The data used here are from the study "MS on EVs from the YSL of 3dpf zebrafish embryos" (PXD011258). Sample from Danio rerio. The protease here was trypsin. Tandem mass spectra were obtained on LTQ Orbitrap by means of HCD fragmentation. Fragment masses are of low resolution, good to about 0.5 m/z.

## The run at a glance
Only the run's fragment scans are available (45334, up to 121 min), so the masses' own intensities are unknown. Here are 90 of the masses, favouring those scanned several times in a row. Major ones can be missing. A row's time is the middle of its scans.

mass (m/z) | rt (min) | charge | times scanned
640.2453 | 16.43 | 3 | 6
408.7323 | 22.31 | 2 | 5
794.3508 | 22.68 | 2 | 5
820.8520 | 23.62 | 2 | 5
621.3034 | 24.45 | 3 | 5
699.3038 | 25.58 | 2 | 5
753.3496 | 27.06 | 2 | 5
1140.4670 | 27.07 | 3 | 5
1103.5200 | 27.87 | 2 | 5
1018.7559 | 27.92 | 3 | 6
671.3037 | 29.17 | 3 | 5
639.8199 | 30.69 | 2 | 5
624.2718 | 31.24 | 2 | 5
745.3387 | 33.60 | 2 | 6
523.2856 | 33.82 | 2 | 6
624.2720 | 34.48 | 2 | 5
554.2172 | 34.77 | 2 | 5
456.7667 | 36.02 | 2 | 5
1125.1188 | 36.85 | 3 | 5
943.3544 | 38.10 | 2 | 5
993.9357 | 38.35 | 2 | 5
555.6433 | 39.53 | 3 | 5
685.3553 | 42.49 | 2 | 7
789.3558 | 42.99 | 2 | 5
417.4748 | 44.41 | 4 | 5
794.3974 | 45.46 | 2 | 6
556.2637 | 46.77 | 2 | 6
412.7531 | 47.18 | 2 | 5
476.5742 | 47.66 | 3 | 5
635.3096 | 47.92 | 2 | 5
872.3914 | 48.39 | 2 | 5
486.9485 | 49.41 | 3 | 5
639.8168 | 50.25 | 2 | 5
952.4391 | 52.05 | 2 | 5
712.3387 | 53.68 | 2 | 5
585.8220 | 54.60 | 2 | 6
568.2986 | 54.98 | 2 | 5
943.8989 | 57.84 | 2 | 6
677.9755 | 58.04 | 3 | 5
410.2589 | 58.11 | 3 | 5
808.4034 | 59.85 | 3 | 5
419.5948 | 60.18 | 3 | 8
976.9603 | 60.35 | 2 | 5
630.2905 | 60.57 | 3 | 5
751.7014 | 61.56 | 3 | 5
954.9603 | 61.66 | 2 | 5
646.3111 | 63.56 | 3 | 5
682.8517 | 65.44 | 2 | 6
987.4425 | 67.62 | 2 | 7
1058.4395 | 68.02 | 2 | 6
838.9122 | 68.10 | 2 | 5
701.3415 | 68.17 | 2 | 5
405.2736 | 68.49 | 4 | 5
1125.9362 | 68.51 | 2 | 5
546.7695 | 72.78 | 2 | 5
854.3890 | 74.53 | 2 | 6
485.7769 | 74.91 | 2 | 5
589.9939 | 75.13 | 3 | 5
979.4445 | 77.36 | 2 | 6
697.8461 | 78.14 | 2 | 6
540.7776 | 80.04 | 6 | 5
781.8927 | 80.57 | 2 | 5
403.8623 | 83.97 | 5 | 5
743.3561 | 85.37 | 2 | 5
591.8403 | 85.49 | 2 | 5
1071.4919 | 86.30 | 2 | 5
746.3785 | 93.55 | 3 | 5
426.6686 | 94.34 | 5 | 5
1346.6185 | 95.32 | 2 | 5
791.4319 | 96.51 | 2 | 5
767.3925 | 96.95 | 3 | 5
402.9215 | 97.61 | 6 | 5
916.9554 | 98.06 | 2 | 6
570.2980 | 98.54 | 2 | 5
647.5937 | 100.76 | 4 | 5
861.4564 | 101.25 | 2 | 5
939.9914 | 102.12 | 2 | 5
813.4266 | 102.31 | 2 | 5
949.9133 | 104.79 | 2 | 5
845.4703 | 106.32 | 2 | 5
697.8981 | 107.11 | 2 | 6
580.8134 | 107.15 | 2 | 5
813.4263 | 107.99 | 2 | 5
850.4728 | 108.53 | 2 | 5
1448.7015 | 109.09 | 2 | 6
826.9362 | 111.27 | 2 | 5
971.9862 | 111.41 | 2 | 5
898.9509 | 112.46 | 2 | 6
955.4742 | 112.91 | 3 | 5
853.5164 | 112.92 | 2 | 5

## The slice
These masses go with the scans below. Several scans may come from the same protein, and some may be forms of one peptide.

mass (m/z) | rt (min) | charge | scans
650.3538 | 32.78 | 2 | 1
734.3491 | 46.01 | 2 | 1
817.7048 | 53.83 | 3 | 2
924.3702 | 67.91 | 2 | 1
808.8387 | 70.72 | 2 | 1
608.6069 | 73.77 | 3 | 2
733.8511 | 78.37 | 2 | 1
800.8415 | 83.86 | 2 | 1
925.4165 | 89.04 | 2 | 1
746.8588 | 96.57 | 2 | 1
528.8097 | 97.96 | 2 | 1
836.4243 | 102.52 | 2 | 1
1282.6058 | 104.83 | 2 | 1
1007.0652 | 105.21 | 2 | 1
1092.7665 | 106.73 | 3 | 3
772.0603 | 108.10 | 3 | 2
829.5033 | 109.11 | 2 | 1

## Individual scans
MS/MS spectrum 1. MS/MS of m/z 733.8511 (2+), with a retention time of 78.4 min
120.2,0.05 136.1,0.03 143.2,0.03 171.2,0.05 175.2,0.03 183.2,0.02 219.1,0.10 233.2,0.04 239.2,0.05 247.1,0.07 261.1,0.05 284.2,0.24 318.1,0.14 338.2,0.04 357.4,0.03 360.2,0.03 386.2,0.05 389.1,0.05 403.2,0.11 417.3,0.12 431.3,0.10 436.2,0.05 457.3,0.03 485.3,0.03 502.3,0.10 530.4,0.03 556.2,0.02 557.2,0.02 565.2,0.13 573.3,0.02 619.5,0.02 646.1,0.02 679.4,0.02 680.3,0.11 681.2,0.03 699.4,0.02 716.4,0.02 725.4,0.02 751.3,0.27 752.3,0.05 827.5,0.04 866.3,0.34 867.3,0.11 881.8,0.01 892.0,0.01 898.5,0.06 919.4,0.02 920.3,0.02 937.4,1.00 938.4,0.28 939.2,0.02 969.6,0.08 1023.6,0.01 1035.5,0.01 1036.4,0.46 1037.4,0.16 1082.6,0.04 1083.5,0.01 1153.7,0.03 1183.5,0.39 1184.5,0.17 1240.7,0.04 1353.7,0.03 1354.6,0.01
Potential peptides:
  LGIFVADADETC(cam)R | 0.99
Interpreted peaks: 175.2 = y1, 436.2 = y3, 565.2 = y4, 680.3 = y5, 751.3 = y6, 866.3 = y7, 937.4 = y8, 1036.4 = y9, 1183.5 = y10, 1353.7 = y12, 171.2 = b2, 284.2 = b3, 431.3 = b4, 530.4 = b5, 716.4 = b7, 318.1 = y2-NH3, 919.4 = y8-H2O, 143.2 = a2, 403.2 = a4, 502.3 = a5, 573.3 = a6, 120.2 = imm. F, 681.2 = y5+i, 752.3 = y6+i, 867.3 = y7+i, 938.4 = y8+i, 1037.4 = y9+i, 1184.5 = y10+i, 1354.6 = y12+i

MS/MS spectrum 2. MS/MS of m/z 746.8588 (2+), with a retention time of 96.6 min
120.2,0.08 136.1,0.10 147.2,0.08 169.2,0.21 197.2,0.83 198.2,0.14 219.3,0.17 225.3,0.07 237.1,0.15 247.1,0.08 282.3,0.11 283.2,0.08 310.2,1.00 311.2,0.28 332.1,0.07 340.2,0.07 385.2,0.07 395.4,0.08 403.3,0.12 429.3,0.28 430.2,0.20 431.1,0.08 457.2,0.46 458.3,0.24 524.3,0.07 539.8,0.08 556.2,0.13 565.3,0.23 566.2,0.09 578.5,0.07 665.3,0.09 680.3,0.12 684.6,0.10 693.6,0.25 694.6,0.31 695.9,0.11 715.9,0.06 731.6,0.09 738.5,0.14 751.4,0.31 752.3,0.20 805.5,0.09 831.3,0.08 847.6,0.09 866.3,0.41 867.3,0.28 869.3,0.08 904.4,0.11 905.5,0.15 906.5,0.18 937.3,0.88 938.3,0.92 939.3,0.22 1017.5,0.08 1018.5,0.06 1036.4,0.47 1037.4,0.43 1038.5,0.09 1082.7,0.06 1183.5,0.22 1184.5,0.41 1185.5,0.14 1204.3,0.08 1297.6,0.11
Against scan 1, the neutral mass is about 26.02 Da heavier. The peaks in common include scan 1's y4, y5, y6, y7, y8, y9 and y10. Moved by the same mass: scan 1's b2 to 197.2, b3 to 310.2, b4 to 457.2, b5 to 556.2.
Potential peptides:
  (+26)-LGIFVADADETC(cam)R | 0.90
Interpreted peaks: 565.3 = y4, 680.3 = y5, 751.4 = y6, 866.3 = y7, 937.3 = y8, 1036.4 = y9, 1183.5 = y10, 197.2 = b2, 310.2 = b3, 457.2 = b4, 556.2 = b5, 169.2 = a2, 282.3 = a3, 429.3 = a4, 120.2 = imm. F, 566.2 = y4+i, 867.3 = y7+i

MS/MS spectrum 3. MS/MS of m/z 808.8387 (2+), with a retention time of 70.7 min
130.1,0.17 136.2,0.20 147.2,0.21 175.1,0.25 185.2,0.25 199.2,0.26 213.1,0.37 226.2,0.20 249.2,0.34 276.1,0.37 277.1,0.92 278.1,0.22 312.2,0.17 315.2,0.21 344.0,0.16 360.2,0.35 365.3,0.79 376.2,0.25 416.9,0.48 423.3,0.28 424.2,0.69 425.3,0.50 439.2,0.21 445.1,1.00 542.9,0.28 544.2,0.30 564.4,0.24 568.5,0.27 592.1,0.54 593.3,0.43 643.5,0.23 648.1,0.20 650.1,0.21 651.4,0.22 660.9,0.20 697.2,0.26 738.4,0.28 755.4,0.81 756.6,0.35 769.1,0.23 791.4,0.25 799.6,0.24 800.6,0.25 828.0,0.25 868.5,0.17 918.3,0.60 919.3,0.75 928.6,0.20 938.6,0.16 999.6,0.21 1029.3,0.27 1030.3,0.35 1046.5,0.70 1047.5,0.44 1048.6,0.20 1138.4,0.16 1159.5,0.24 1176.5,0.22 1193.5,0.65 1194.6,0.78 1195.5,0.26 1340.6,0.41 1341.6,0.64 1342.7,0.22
Potential peptides:
  M(ox)EFFQYYSESNR | 0.99
Interpreted peaks: 175.1 = y1, 376.2 = y3, 592.1 = y5, 755.4 = y6, 918.3 = y7, 1046.5 = y8, 1193.5 = y9, 1340.6 = y10, 277.1 = b2, 424.2 = b3, 738.4 = y6-NH3, 1176.5 = y9-NH3, 249.2 = a2, 136.2 = imm. Y, 756.6 = y6+i, 1047.5 = y8+i

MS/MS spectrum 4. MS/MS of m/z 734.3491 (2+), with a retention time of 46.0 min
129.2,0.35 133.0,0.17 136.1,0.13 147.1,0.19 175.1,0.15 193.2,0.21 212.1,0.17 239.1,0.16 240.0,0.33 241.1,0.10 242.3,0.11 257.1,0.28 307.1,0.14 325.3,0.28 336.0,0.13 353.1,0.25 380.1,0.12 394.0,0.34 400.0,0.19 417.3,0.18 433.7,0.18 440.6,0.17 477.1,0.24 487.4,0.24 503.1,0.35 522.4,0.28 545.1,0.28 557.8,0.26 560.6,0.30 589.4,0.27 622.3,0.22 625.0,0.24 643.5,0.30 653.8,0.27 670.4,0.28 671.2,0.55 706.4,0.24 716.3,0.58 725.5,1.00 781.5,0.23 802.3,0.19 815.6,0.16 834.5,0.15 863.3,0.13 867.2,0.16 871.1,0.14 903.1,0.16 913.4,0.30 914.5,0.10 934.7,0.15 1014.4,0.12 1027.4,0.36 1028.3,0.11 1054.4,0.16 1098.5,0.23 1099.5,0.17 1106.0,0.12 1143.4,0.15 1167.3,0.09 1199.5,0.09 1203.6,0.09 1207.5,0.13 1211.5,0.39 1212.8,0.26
Potential peptides:
  QQIANELNYSC(cam)K | 0.99
Interpreted peaks: 147.1 = y1, 307.1 = y2, 394.0 = y3, 671.2 = y5, 913.4 = y7, 1027.4 = y8, 1098.5 = y9, 1211.5 = y10, 670.4 = y11²⁺, 257.1 = b2, 129.2 = y1-H2O, 239.1 = b2-H2O, 240.0 = b2-NH3, 353.1 = b3-NH3, 1143.4 = b10-H2O, 725.5 = prec-H2O²⁺, 136.1 = imm. Y, 914.5 = y7+i, 1028.3 = y8+i, 1099.5 = y9+i

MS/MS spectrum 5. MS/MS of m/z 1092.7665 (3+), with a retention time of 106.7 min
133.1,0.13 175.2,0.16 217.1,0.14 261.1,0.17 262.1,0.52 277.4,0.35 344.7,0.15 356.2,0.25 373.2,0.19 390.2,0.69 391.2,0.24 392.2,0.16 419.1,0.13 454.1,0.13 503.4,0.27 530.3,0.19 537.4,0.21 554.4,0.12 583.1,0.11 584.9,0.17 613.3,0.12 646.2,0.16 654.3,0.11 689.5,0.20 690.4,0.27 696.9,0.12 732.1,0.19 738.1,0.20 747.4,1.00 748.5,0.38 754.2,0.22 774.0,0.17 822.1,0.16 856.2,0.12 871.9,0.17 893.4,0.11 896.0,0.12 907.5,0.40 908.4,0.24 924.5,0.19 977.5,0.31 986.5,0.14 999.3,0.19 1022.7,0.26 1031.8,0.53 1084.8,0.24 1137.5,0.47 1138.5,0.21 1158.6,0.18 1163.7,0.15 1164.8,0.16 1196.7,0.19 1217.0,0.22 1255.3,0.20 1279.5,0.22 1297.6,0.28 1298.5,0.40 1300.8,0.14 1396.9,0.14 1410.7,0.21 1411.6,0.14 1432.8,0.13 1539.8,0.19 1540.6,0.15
Potential peptides:
  MELFEGC(cam)NYTGQC(cam)M(ox)ELC(cam)DDC(cam)PFLQSR | 0.75
  M(ox)ELFEGC(cam)NYTGQC(cam)MELC(cam)DDC(cam)PFLQSR | 0.15
Interpreted peaks for the leading candidate: 175.2 = y1, 262.1 = y2, 390.2 = y3, 503.4 = y4, 747.4 = y6, 907.5 = y7, 1022.7 = y8, 1137.5 = y9, 1297.6 = y10, 1410.7 = y11, 1539.8 = y12, 261.1 = b2, 373.2 = y3-NH3, 1279.5 = y10-H2O, 1196.7 = y19-H2O²⁺, 356.2 = b3-H2O, 391.2 = y3+i, 748.5 = y6+i, 908.4 = y7+i, 1138.5 = y9+i, 1411.6 = y11+i, 1540.6 = y12+i

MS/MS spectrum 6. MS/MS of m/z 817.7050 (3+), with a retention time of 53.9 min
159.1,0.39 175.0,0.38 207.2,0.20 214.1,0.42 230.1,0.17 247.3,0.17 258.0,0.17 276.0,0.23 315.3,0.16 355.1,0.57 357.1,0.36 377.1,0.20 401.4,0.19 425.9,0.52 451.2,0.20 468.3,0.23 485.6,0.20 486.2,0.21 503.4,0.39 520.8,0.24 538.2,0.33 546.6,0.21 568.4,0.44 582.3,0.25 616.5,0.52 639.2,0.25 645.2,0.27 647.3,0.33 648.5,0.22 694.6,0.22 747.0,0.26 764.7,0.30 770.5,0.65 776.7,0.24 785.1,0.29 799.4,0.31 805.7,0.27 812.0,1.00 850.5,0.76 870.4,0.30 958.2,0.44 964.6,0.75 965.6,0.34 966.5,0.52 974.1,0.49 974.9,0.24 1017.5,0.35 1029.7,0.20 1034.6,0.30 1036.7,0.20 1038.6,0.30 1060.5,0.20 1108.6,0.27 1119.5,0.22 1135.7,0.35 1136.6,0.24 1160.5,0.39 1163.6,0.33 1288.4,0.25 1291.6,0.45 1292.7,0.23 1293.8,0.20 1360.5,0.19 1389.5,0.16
Potential peptides:
  (ac)-GNYC(cam)GHNEWQAQNPHIQSIR | 0.85
Interpreted peaks: 175.0 = y1, 503.4 = y4, 616.5 = y5, 850.5 = y7, 425.9 = y7²⁺, 964.6 = y8, 1163.6 = y10, 582.3 = y10²⁺, 1291.6 = y11, 958.2 = y16²⁺, 639.2 = y16³⁺, 1119.5 = y18²⁺, 747.0 = y18³⁺, 214.1 = b2, 377.1 = b3, 1160.5 = b9, 1288.4 = b10, 645.2 = b10²⁺, 486.2 = y4-NH3, 812.0 = prec-H2O³⁺, 159.1 = imm. W, 965.6 = y8+i, 1292.7 = y11+i

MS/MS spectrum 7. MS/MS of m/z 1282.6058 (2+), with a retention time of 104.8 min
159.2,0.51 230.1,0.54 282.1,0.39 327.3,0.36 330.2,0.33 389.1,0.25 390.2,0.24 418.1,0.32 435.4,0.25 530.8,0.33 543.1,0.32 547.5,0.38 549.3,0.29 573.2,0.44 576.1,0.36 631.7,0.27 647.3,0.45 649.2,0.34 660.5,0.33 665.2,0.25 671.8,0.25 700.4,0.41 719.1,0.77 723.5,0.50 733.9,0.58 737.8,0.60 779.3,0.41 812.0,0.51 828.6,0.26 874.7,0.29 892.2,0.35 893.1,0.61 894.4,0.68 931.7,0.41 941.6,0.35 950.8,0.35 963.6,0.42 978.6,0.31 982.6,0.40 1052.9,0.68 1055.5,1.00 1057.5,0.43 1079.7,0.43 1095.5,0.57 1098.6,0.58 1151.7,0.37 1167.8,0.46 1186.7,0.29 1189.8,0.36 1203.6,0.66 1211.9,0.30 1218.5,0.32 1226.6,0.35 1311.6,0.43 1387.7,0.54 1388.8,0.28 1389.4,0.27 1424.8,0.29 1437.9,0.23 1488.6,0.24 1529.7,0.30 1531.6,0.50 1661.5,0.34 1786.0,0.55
Potential peptides:
  TEWFTNPTTVNAFYSSSTNQIR | 0.90
Interpreted peaks: 631.7 = y5, 892.2 = y8, 1055.5 = y9, 1387.7 = y12, 1786.0 = y16, 950.8 = y17²⁺, 1167.8 = y20²⁺, 665.2 = b5, 779.3 = b6, 647.3 = b5-H2O, 389.1 = a3, 159.2 = imm. W, 1388.8 = y12+i

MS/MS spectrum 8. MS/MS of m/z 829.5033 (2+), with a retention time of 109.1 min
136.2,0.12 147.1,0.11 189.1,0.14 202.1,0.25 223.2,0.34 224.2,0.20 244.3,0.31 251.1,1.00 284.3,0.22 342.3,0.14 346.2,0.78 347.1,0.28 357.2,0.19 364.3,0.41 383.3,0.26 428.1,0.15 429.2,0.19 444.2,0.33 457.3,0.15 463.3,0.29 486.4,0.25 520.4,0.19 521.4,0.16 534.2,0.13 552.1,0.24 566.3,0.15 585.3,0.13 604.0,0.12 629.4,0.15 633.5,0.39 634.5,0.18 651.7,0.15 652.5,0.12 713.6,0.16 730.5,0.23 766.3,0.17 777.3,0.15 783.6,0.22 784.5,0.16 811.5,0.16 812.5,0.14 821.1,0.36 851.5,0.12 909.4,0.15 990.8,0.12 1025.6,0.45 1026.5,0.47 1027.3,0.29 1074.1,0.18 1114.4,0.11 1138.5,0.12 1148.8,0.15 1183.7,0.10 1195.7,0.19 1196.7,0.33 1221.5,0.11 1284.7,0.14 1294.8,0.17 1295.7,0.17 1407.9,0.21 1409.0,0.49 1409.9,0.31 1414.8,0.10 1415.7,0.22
Potential peptides:
  HLLVGLPSGNILSLPK | 0.99
Interpreted peaks: 147.1 = y1, 244.3 = y2, 357.2 = y3, 444.2 = y4, 1025.6 = y10, 1195.7 = y12, 1294.8 = y13, 1407.9 = y14, 251.1 = b2, 364.3 = b3, 463.3 = b4, 520.4 = b5, 633.5 = b6, 730.5 = b7, 1414.8 = b14, 346.2 = b3-H2O, 1196.7 = b12-H2O, 1284.7 = b13-NH3, 223.2 = a2, 634.5 = b6+i, 1295.7 = y13+i

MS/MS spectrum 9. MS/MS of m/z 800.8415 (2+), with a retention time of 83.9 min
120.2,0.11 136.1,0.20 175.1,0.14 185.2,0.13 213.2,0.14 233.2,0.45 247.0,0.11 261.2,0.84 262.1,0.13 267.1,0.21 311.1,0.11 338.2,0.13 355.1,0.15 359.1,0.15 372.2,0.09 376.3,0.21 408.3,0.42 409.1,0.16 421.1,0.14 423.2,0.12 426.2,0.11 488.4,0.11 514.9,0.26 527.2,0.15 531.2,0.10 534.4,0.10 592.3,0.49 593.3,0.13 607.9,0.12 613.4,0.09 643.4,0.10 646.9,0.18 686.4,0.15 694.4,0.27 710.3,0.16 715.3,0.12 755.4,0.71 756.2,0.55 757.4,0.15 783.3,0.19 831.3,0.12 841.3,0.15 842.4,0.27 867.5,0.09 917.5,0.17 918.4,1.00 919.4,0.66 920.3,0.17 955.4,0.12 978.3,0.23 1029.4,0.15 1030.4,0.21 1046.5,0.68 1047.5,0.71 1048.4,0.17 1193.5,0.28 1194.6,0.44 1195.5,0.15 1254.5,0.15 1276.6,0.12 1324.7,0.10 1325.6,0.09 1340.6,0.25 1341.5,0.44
Against scan 3, the neutral mass is about 15.99 Da lighter. Recurring here: that scan's y1, y3, y5, y6, y7, y8, y9 and y10. Shifted by that mass: scan 3's b2 to 261.2, b3 to 408.3.
Potential peptides:
  MEFFQYYSESNR | 0.99
Interpreted peaks: 175.1 = y1, 376.3 = y3, 592.3 = y5, 755.4 = y6, 918.4 = y7, 1046.5 = y8, 1193.5 = y9, 1340.6 = y10, 261.2 = b2, 408.3 = b3, 1029.4 = y8-NH3, 233.2 = a2, 527.2 = a4, 120.2 = imm. F, 136.1 = imm. Y, 409.1 = b3+i, 593.3 = y5+i, 919.4 = y7+i

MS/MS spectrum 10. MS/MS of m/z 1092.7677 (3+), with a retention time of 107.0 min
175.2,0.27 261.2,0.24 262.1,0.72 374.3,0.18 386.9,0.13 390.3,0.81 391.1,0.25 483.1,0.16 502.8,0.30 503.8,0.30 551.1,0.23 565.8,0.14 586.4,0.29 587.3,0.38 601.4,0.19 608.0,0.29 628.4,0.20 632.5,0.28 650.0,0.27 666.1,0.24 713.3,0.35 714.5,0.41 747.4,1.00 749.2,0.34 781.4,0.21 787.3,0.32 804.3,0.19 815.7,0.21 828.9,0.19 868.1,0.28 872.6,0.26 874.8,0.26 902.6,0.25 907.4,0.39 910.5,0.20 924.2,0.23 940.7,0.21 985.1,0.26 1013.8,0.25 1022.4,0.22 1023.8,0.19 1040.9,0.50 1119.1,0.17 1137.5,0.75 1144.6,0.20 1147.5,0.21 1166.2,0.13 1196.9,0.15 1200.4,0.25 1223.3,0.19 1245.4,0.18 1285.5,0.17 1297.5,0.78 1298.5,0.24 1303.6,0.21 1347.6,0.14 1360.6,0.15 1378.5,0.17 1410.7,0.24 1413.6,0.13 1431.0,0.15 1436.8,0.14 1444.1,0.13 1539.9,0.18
Potential peptides:
  MELFEGC(cam)NYTGQC(cam)M(ox)ELC(cam)DDC(cam)PFLQSR | 0.99
Interpreted peaks: 175.2 = y1, 262.1 = y2, 390.3 = y3, 747.4 = y6, 907.4 = y7, 1022.4 = y8, 1137.5 = y9, 1297.5 = y10, 1410.7 = y11, 924.2 = y14²⁺, 1144.6 = b9, 1245.4 = b10, 1444.1 = b23²⁺, 1413.6 = b12-NH3, 1119.1 = b18-H2O²⁺, 261.2 = b2 or b4²⁺, 374.3 = b3 or y6²⁺, 1285.5 = y20²⁺ or b11-NH3, 1378.5 = y22²⁺ or b22-H2O²⁺, 1298.5 = y10+i

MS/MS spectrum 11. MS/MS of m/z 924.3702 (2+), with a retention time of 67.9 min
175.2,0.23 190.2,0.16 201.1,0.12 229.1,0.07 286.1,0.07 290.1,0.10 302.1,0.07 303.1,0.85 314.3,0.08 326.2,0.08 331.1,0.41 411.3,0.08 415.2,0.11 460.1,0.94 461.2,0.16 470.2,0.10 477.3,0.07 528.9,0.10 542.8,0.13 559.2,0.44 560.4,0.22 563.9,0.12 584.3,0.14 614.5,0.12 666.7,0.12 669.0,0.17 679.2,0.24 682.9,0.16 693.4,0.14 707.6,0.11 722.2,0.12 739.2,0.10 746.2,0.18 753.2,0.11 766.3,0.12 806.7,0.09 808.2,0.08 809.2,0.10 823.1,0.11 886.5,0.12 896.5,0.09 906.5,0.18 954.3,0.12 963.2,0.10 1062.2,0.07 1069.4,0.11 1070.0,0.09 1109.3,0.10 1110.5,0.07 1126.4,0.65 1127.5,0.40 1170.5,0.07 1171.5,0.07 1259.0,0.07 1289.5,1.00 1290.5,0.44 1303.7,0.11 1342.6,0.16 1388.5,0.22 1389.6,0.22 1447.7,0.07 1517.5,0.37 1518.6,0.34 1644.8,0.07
Potential peptides:
  (cam)-C(cam)LEVYGDC(cam)DNFQDR | 0.70
Interpreted peaks: 175.2 = y1, 290.1 = y2, 679.2 = y5, 954.3 = y7, 1069.4 = y8, 1126.4 = y9, 563.9 = y9²⁺, 1289.5 = y10, 1388.5 = y11, 1517.5 = y12, 331.1 = b2, 460.1 = b3, 559.2 = b4, 722.2 = b5, 1109.3 = y9-NH3, 190.2 = a1, 303.1 = a2, 461.2 = b3+i, 1110.5 = y9-NH3+i, 1127.5 = y9+i, 1290.5 = y10+i, 1389.6 = y11+i, 1518.6 = y12+i

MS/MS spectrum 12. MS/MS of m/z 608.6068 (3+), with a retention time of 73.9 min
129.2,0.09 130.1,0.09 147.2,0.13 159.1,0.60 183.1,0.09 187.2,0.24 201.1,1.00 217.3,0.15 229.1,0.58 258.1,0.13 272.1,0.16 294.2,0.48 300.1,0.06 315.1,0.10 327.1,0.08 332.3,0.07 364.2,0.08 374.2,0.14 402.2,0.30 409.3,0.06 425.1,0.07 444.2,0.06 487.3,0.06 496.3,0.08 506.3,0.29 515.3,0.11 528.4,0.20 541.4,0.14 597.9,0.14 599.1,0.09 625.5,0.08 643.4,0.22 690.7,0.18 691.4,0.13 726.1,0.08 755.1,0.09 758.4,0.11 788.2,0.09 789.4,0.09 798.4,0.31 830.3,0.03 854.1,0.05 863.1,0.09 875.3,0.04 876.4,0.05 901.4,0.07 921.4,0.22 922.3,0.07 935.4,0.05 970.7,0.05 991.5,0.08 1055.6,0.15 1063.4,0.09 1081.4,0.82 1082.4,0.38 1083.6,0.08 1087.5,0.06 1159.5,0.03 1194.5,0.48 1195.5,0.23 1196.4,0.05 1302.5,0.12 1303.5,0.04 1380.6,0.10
Potential peptides:
  VESGAWIC(cam)YDHPDFK | 0.99
Interpreted peaks: 147.2 = y1, 294.2 = y2, 409.3 = y3, 506.3 = y4, 643.4 = y5, 758.4 = y6, 921.4 = y7, 1081.4 = y8, 541.4 = y8²⁺, 1194.5 = y9, 597.9 = y9²⁺, 1380.6 = y10, 690.7 = y10²⁺, 726.1 = y11²⁺, 755.1 = y12²⁺, 798.4 = y13²⁺, 863.1 = y14²⁺, 229.1 = b2, 187.2 = b4²⁺, 444.2 = b5, 129.2 = y1-H2O, 789.4 = y13-H2O²⁺, 854.1 = y14-H2O²⁺, 830.3 = b14-H2O²⁺, 201.1 = a2, 159.1 = imm. W, 922.3 = y7+i, 1082.4 = y8+i, 1195.5 = y9+i

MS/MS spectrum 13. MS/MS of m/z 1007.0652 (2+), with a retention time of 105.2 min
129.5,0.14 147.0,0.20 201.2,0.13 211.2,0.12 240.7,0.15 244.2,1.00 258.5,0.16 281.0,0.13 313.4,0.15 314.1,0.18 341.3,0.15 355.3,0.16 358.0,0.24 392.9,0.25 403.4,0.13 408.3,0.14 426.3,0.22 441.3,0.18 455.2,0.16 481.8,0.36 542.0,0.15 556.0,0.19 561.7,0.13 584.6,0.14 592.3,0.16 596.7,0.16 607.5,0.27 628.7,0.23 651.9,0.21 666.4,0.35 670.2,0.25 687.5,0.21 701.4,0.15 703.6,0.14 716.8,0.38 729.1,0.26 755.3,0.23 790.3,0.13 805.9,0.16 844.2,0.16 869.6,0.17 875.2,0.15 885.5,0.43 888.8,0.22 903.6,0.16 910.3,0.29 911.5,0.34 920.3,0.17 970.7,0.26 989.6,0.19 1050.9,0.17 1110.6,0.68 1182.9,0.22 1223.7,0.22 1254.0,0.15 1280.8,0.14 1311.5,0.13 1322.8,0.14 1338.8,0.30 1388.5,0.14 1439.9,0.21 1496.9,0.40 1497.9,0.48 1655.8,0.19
Potential peptides:
  SLGTSAGTDITVNNVILLPK | 0.99
Interpreted peaks: 147.0 = y1, 244.2 = y2, 1110.6 = y10, 556.0 = y10²⁺, 1223.7 = y11, 1338.8 = y12, 670.2 = y12²⁺, 1439.9 = y13, 1496.9 = y14, 201.2 = b2, 790.3 = b9, 903.6 = b10, 869.6 = y17-H2O²⁺, 341.3 = b4-H2O, 885.5 = b10-H2O

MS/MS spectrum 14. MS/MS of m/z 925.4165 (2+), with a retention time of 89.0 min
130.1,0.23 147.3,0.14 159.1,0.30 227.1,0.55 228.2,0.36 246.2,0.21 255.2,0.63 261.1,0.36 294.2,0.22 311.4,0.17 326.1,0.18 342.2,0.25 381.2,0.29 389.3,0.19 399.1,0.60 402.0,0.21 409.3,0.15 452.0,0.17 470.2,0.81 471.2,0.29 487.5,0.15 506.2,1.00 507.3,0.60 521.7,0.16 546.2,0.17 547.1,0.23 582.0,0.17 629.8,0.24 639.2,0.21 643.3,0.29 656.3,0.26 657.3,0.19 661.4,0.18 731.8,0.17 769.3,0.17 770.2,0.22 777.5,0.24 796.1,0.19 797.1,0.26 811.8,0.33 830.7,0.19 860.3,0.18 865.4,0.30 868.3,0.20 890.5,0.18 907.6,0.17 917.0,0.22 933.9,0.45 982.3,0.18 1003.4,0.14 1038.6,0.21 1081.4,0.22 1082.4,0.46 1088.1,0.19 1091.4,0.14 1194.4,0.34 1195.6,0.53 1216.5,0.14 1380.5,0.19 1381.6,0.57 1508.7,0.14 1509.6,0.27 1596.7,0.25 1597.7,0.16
Against scan 12, the neutral mass is about 26.02 Da heavier. Recurring here: that scan's y2, y3, y4, y5, y8, y9 and y10. Shifted by that mass: scan 12's b2 to 255.2, b5 to 470.2.
Potential peptides:
  (+26)-VESGAWIC(cam)YDHPDFK | 0.90
Interpreted peaks: 294.2 = y2, 409.3 = y3, 506.2 = y4, 643.3 = y5, 1081.4 = y8, 1194.4 = y9, 1380.5 = y10, 1508.7 = y12, 255.2 = b2, 342.2 = b3, 399.1 = b4, 470.2 = b5, 656.3 = b6, 769.3 = b7, 130.1 = y1-NH3, 381.2 = b4-H2O, 227.1 = a2, 159.1 = imm. W, 471.2 = b5+i

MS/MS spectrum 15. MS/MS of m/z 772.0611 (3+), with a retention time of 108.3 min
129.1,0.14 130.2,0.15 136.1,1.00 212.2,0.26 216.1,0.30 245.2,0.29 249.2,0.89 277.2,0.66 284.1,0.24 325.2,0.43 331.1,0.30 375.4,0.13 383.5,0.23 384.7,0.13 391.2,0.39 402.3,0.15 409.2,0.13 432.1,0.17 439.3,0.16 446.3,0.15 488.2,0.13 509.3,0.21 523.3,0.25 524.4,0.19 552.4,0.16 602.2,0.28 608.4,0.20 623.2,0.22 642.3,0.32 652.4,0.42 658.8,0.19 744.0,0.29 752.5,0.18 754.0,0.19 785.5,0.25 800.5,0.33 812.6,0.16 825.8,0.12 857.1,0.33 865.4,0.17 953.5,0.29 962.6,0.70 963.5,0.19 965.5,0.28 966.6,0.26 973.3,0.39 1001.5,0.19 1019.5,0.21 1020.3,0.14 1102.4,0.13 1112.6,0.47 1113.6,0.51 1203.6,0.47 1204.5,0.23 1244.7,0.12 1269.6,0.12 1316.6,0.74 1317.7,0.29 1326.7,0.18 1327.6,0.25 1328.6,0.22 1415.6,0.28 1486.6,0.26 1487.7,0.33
Potential peptides:
  YLNPNLLAVITESTDTHQER | 0.99
Interpreted peaks: 432.1 = y3, 785.5 = y6, 973.3 = y8, 1102.4 = y9, 1203.6 = y10, 1316.6 = y11, 658.8 = y11²⁺, 1415.6 = y12, 1486.6 = y13, 744.0 = y13²⁺, 800.5 = y14²⁺, 857.1 = y15²⁺, 962.6 = y17²⁺, 642.3 = y17³⁺, 1019.5 = y18²⁺, 277.2 = b2, 391.2 = b3, 488.2 = b4, 953.5 = y17-H2O²⁺, 249.2 = a2, 602.2 = b5 or y10²⁺, 136.1 = imm. Y, 1204.5 = y10+i, 1317.7 = y11+i

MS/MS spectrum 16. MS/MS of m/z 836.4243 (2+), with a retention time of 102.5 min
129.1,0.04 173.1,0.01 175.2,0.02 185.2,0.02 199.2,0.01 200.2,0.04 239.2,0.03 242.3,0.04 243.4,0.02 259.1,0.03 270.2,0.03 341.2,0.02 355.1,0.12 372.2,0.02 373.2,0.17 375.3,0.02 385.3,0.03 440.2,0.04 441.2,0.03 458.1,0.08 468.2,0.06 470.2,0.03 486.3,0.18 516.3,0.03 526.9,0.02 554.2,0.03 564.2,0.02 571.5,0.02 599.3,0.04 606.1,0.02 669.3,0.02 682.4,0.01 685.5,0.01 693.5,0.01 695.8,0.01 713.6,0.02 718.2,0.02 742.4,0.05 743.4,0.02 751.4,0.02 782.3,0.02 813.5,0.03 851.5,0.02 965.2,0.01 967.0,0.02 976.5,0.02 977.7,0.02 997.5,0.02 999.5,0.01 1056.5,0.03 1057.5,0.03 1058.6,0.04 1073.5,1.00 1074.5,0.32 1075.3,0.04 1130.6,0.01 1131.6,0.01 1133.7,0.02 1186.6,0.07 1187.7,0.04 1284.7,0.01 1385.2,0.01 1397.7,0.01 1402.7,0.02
Potential peptides:
  EENLIPYAPEMPIR | 0.99
Interpreted peaks: 385.3 = y3, 516.3 = y4, 742.4 = y6, 813.5 = y7, 976.5 = y8, 1073.5 = y9, 1186.6 = y10, 259.1 = b2, 373.2 = b3, 486.3 = b4, 599.3 = b5, 270.2 = y2-H2O, 1056.5 = y9-NH3, 355.1 = b3-H2O, 468.2 = b4-H2O, 458.1 = a4, 743.4 = y6+i, 1074.5 = y9+i, 1187.7 = y10+i

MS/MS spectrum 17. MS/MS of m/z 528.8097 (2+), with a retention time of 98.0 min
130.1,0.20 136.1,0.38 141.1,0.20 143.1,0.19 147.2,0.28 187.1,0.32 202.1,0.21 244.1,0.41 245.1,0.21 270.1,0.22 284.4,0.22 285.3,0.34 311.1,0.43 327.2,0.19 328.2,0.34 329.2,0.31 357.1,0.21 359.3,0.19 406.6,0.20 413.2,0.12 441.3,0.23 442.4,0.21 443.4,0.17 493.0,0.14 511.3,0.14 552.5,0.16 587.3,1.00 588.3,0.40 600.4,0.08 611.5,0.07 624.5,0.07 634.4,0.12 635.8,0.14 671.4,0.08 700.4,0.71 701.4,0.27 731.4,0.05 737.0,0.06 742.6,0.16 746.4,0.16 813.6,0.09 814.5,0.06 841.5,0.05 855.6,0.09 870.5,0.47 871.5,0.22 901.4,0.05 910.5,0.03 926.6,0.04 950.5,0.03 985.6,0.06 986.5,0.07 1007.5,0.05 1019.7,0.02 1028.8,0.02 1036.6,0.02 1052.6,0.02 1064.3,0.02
Potential peptides:
  ADGLLPMVLK | 0.99
Interpreted peaks: 147.2 = y1, 359.3 = y3, 587.3 = y5, 700.4 = y6, 813.6 = y7, 870.5 = y8, 985.6 = y9, 187.1 = b2, 244.1 = b3, 357.1 = b4, 910.5 = b9, 130.1 = y1-NH3, 588.3 = y5+i, 701.4 = y6+i, 814.5 = y7+i, 871.5 = y8+i

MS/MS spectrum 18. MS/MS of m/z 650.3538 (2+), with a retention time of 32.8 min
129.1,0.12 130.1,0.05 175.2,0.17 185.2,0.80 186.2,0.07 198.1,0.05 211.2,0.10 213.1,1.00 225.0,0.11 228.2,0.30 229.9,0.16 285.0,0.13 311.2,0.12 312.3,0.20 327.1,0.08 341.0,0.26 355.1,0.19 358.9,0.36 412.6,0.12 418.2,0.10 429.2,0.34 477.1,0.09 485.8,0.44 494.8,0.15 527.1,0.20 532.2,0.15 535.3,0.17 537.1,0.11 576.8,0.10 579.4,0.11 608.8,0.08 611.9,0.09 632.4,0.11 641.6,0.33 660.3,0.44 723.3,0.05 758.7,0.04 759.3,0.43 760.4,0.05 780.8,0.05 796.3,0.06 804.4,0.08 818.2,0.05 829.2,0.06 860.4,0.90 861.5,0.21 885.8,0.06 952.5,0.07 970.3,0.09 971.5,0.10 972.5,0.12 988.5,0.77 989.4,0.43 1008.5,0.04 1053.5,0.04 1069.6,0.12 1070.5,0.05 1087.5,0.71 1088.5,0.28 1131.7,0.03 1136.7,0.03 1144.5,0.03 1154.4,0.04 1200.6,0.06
Potential peptides:
  VIVQTVQNQDR | 0.99
Interpreted peaks: 175.2 = y1, 418.2 = y3, 532.2 = y4, 660.3 = y5, 759.3 = y6, 860.4 = y7, 988.5 = y8, 494.8 = y8²⁺, 1087.5 = y9, 1200.6 = y10, 213.1 = b2, 312.3 = b3, 971.5 = y8-NH3, 485.8 = y8-H2O²⁺, 1069.6 = y9-H2O, 535.3 = y9-H2O²⁺, 185.2 = a2, 641.6 = prec-H2O²⁺, 760.4 = y6+i, 861.5 = y7+i, 989.4 = y8+i, 1088.5 = y9+i

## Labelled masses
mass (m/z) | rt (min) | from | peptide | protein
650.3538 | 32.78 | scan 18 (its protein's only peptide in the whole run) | VIVQTVQNQDR | chuk (rests on one peptide)
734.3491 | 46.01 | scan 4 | QQIANELNYSC(cam)K | washc5
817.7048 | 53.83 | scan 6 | (ac)-GNYC(cam)GHNEWQAQNPHIQSIR | crygnb
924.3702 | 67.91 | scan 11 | (cam)-C(cam)LEVYGDC(cam)DNFQDR (uncertain) | crygnb, if the peptide is right
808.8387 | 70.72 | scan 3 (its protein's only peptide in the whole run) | M(ox)EFFQYYSESNR | slc29a1a (rests on one peptide)
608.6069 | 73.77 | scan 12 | VESGAWIC(cam)YDHPDFK | crygnb
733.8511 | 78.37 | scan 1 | LGIFVADADETC(cam)R | rpn2
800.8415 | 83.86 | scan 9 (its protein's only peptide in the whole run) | MEFFQYYSESNR | slc29a1a (rests on one peptide)
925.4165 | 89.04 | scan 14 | (+26)-VESGAWIC(cam)YDHPDFK | crygnb
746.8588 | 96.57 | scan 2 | (+26)-LGIFVADADETC(cam)R | rpn2
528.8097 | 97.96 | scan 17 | ADGLLPMVLK | emc1
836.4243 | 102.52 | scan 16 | EENLIPYAPEMPIR | emc1
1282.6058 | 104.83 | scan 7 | TEWFTNPTTVNAFYSSSTNQIR | phex
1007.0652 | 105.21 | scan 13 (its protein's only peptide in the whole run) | SLGTSAGTDITVNNVILLPK | smu1 (rests on one peptide)
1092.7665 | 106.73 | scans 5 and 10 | MELFEGC(cam)NYTGQC(cam)M(ox)ELC(cam)DDC(cam)PFLQSR | crygnb
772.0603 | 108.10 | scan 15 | YLNPNLLAVITESTDTHQER | emc1
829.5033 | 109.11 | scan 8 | HLLVGLPSGNILSLPK | emc1

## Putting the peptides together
- Scans 5, 6, 10, 12 and 14: 3 peptides of Gamma-crystallin N-B (crygnb, Q6DGY7). These scans cover residues 44-58, 97-122 and 158-177 of its 183 residues. Scan 11 may belong here too.
- Scans 8, 15, 16 and 17: 4 peptides of ER membrane protein complex subunit 1 (emc1, A0A8M9PDY1). These scans cover residues 448-457, 706-725, 831-846 and 863-876 of its 964 residues.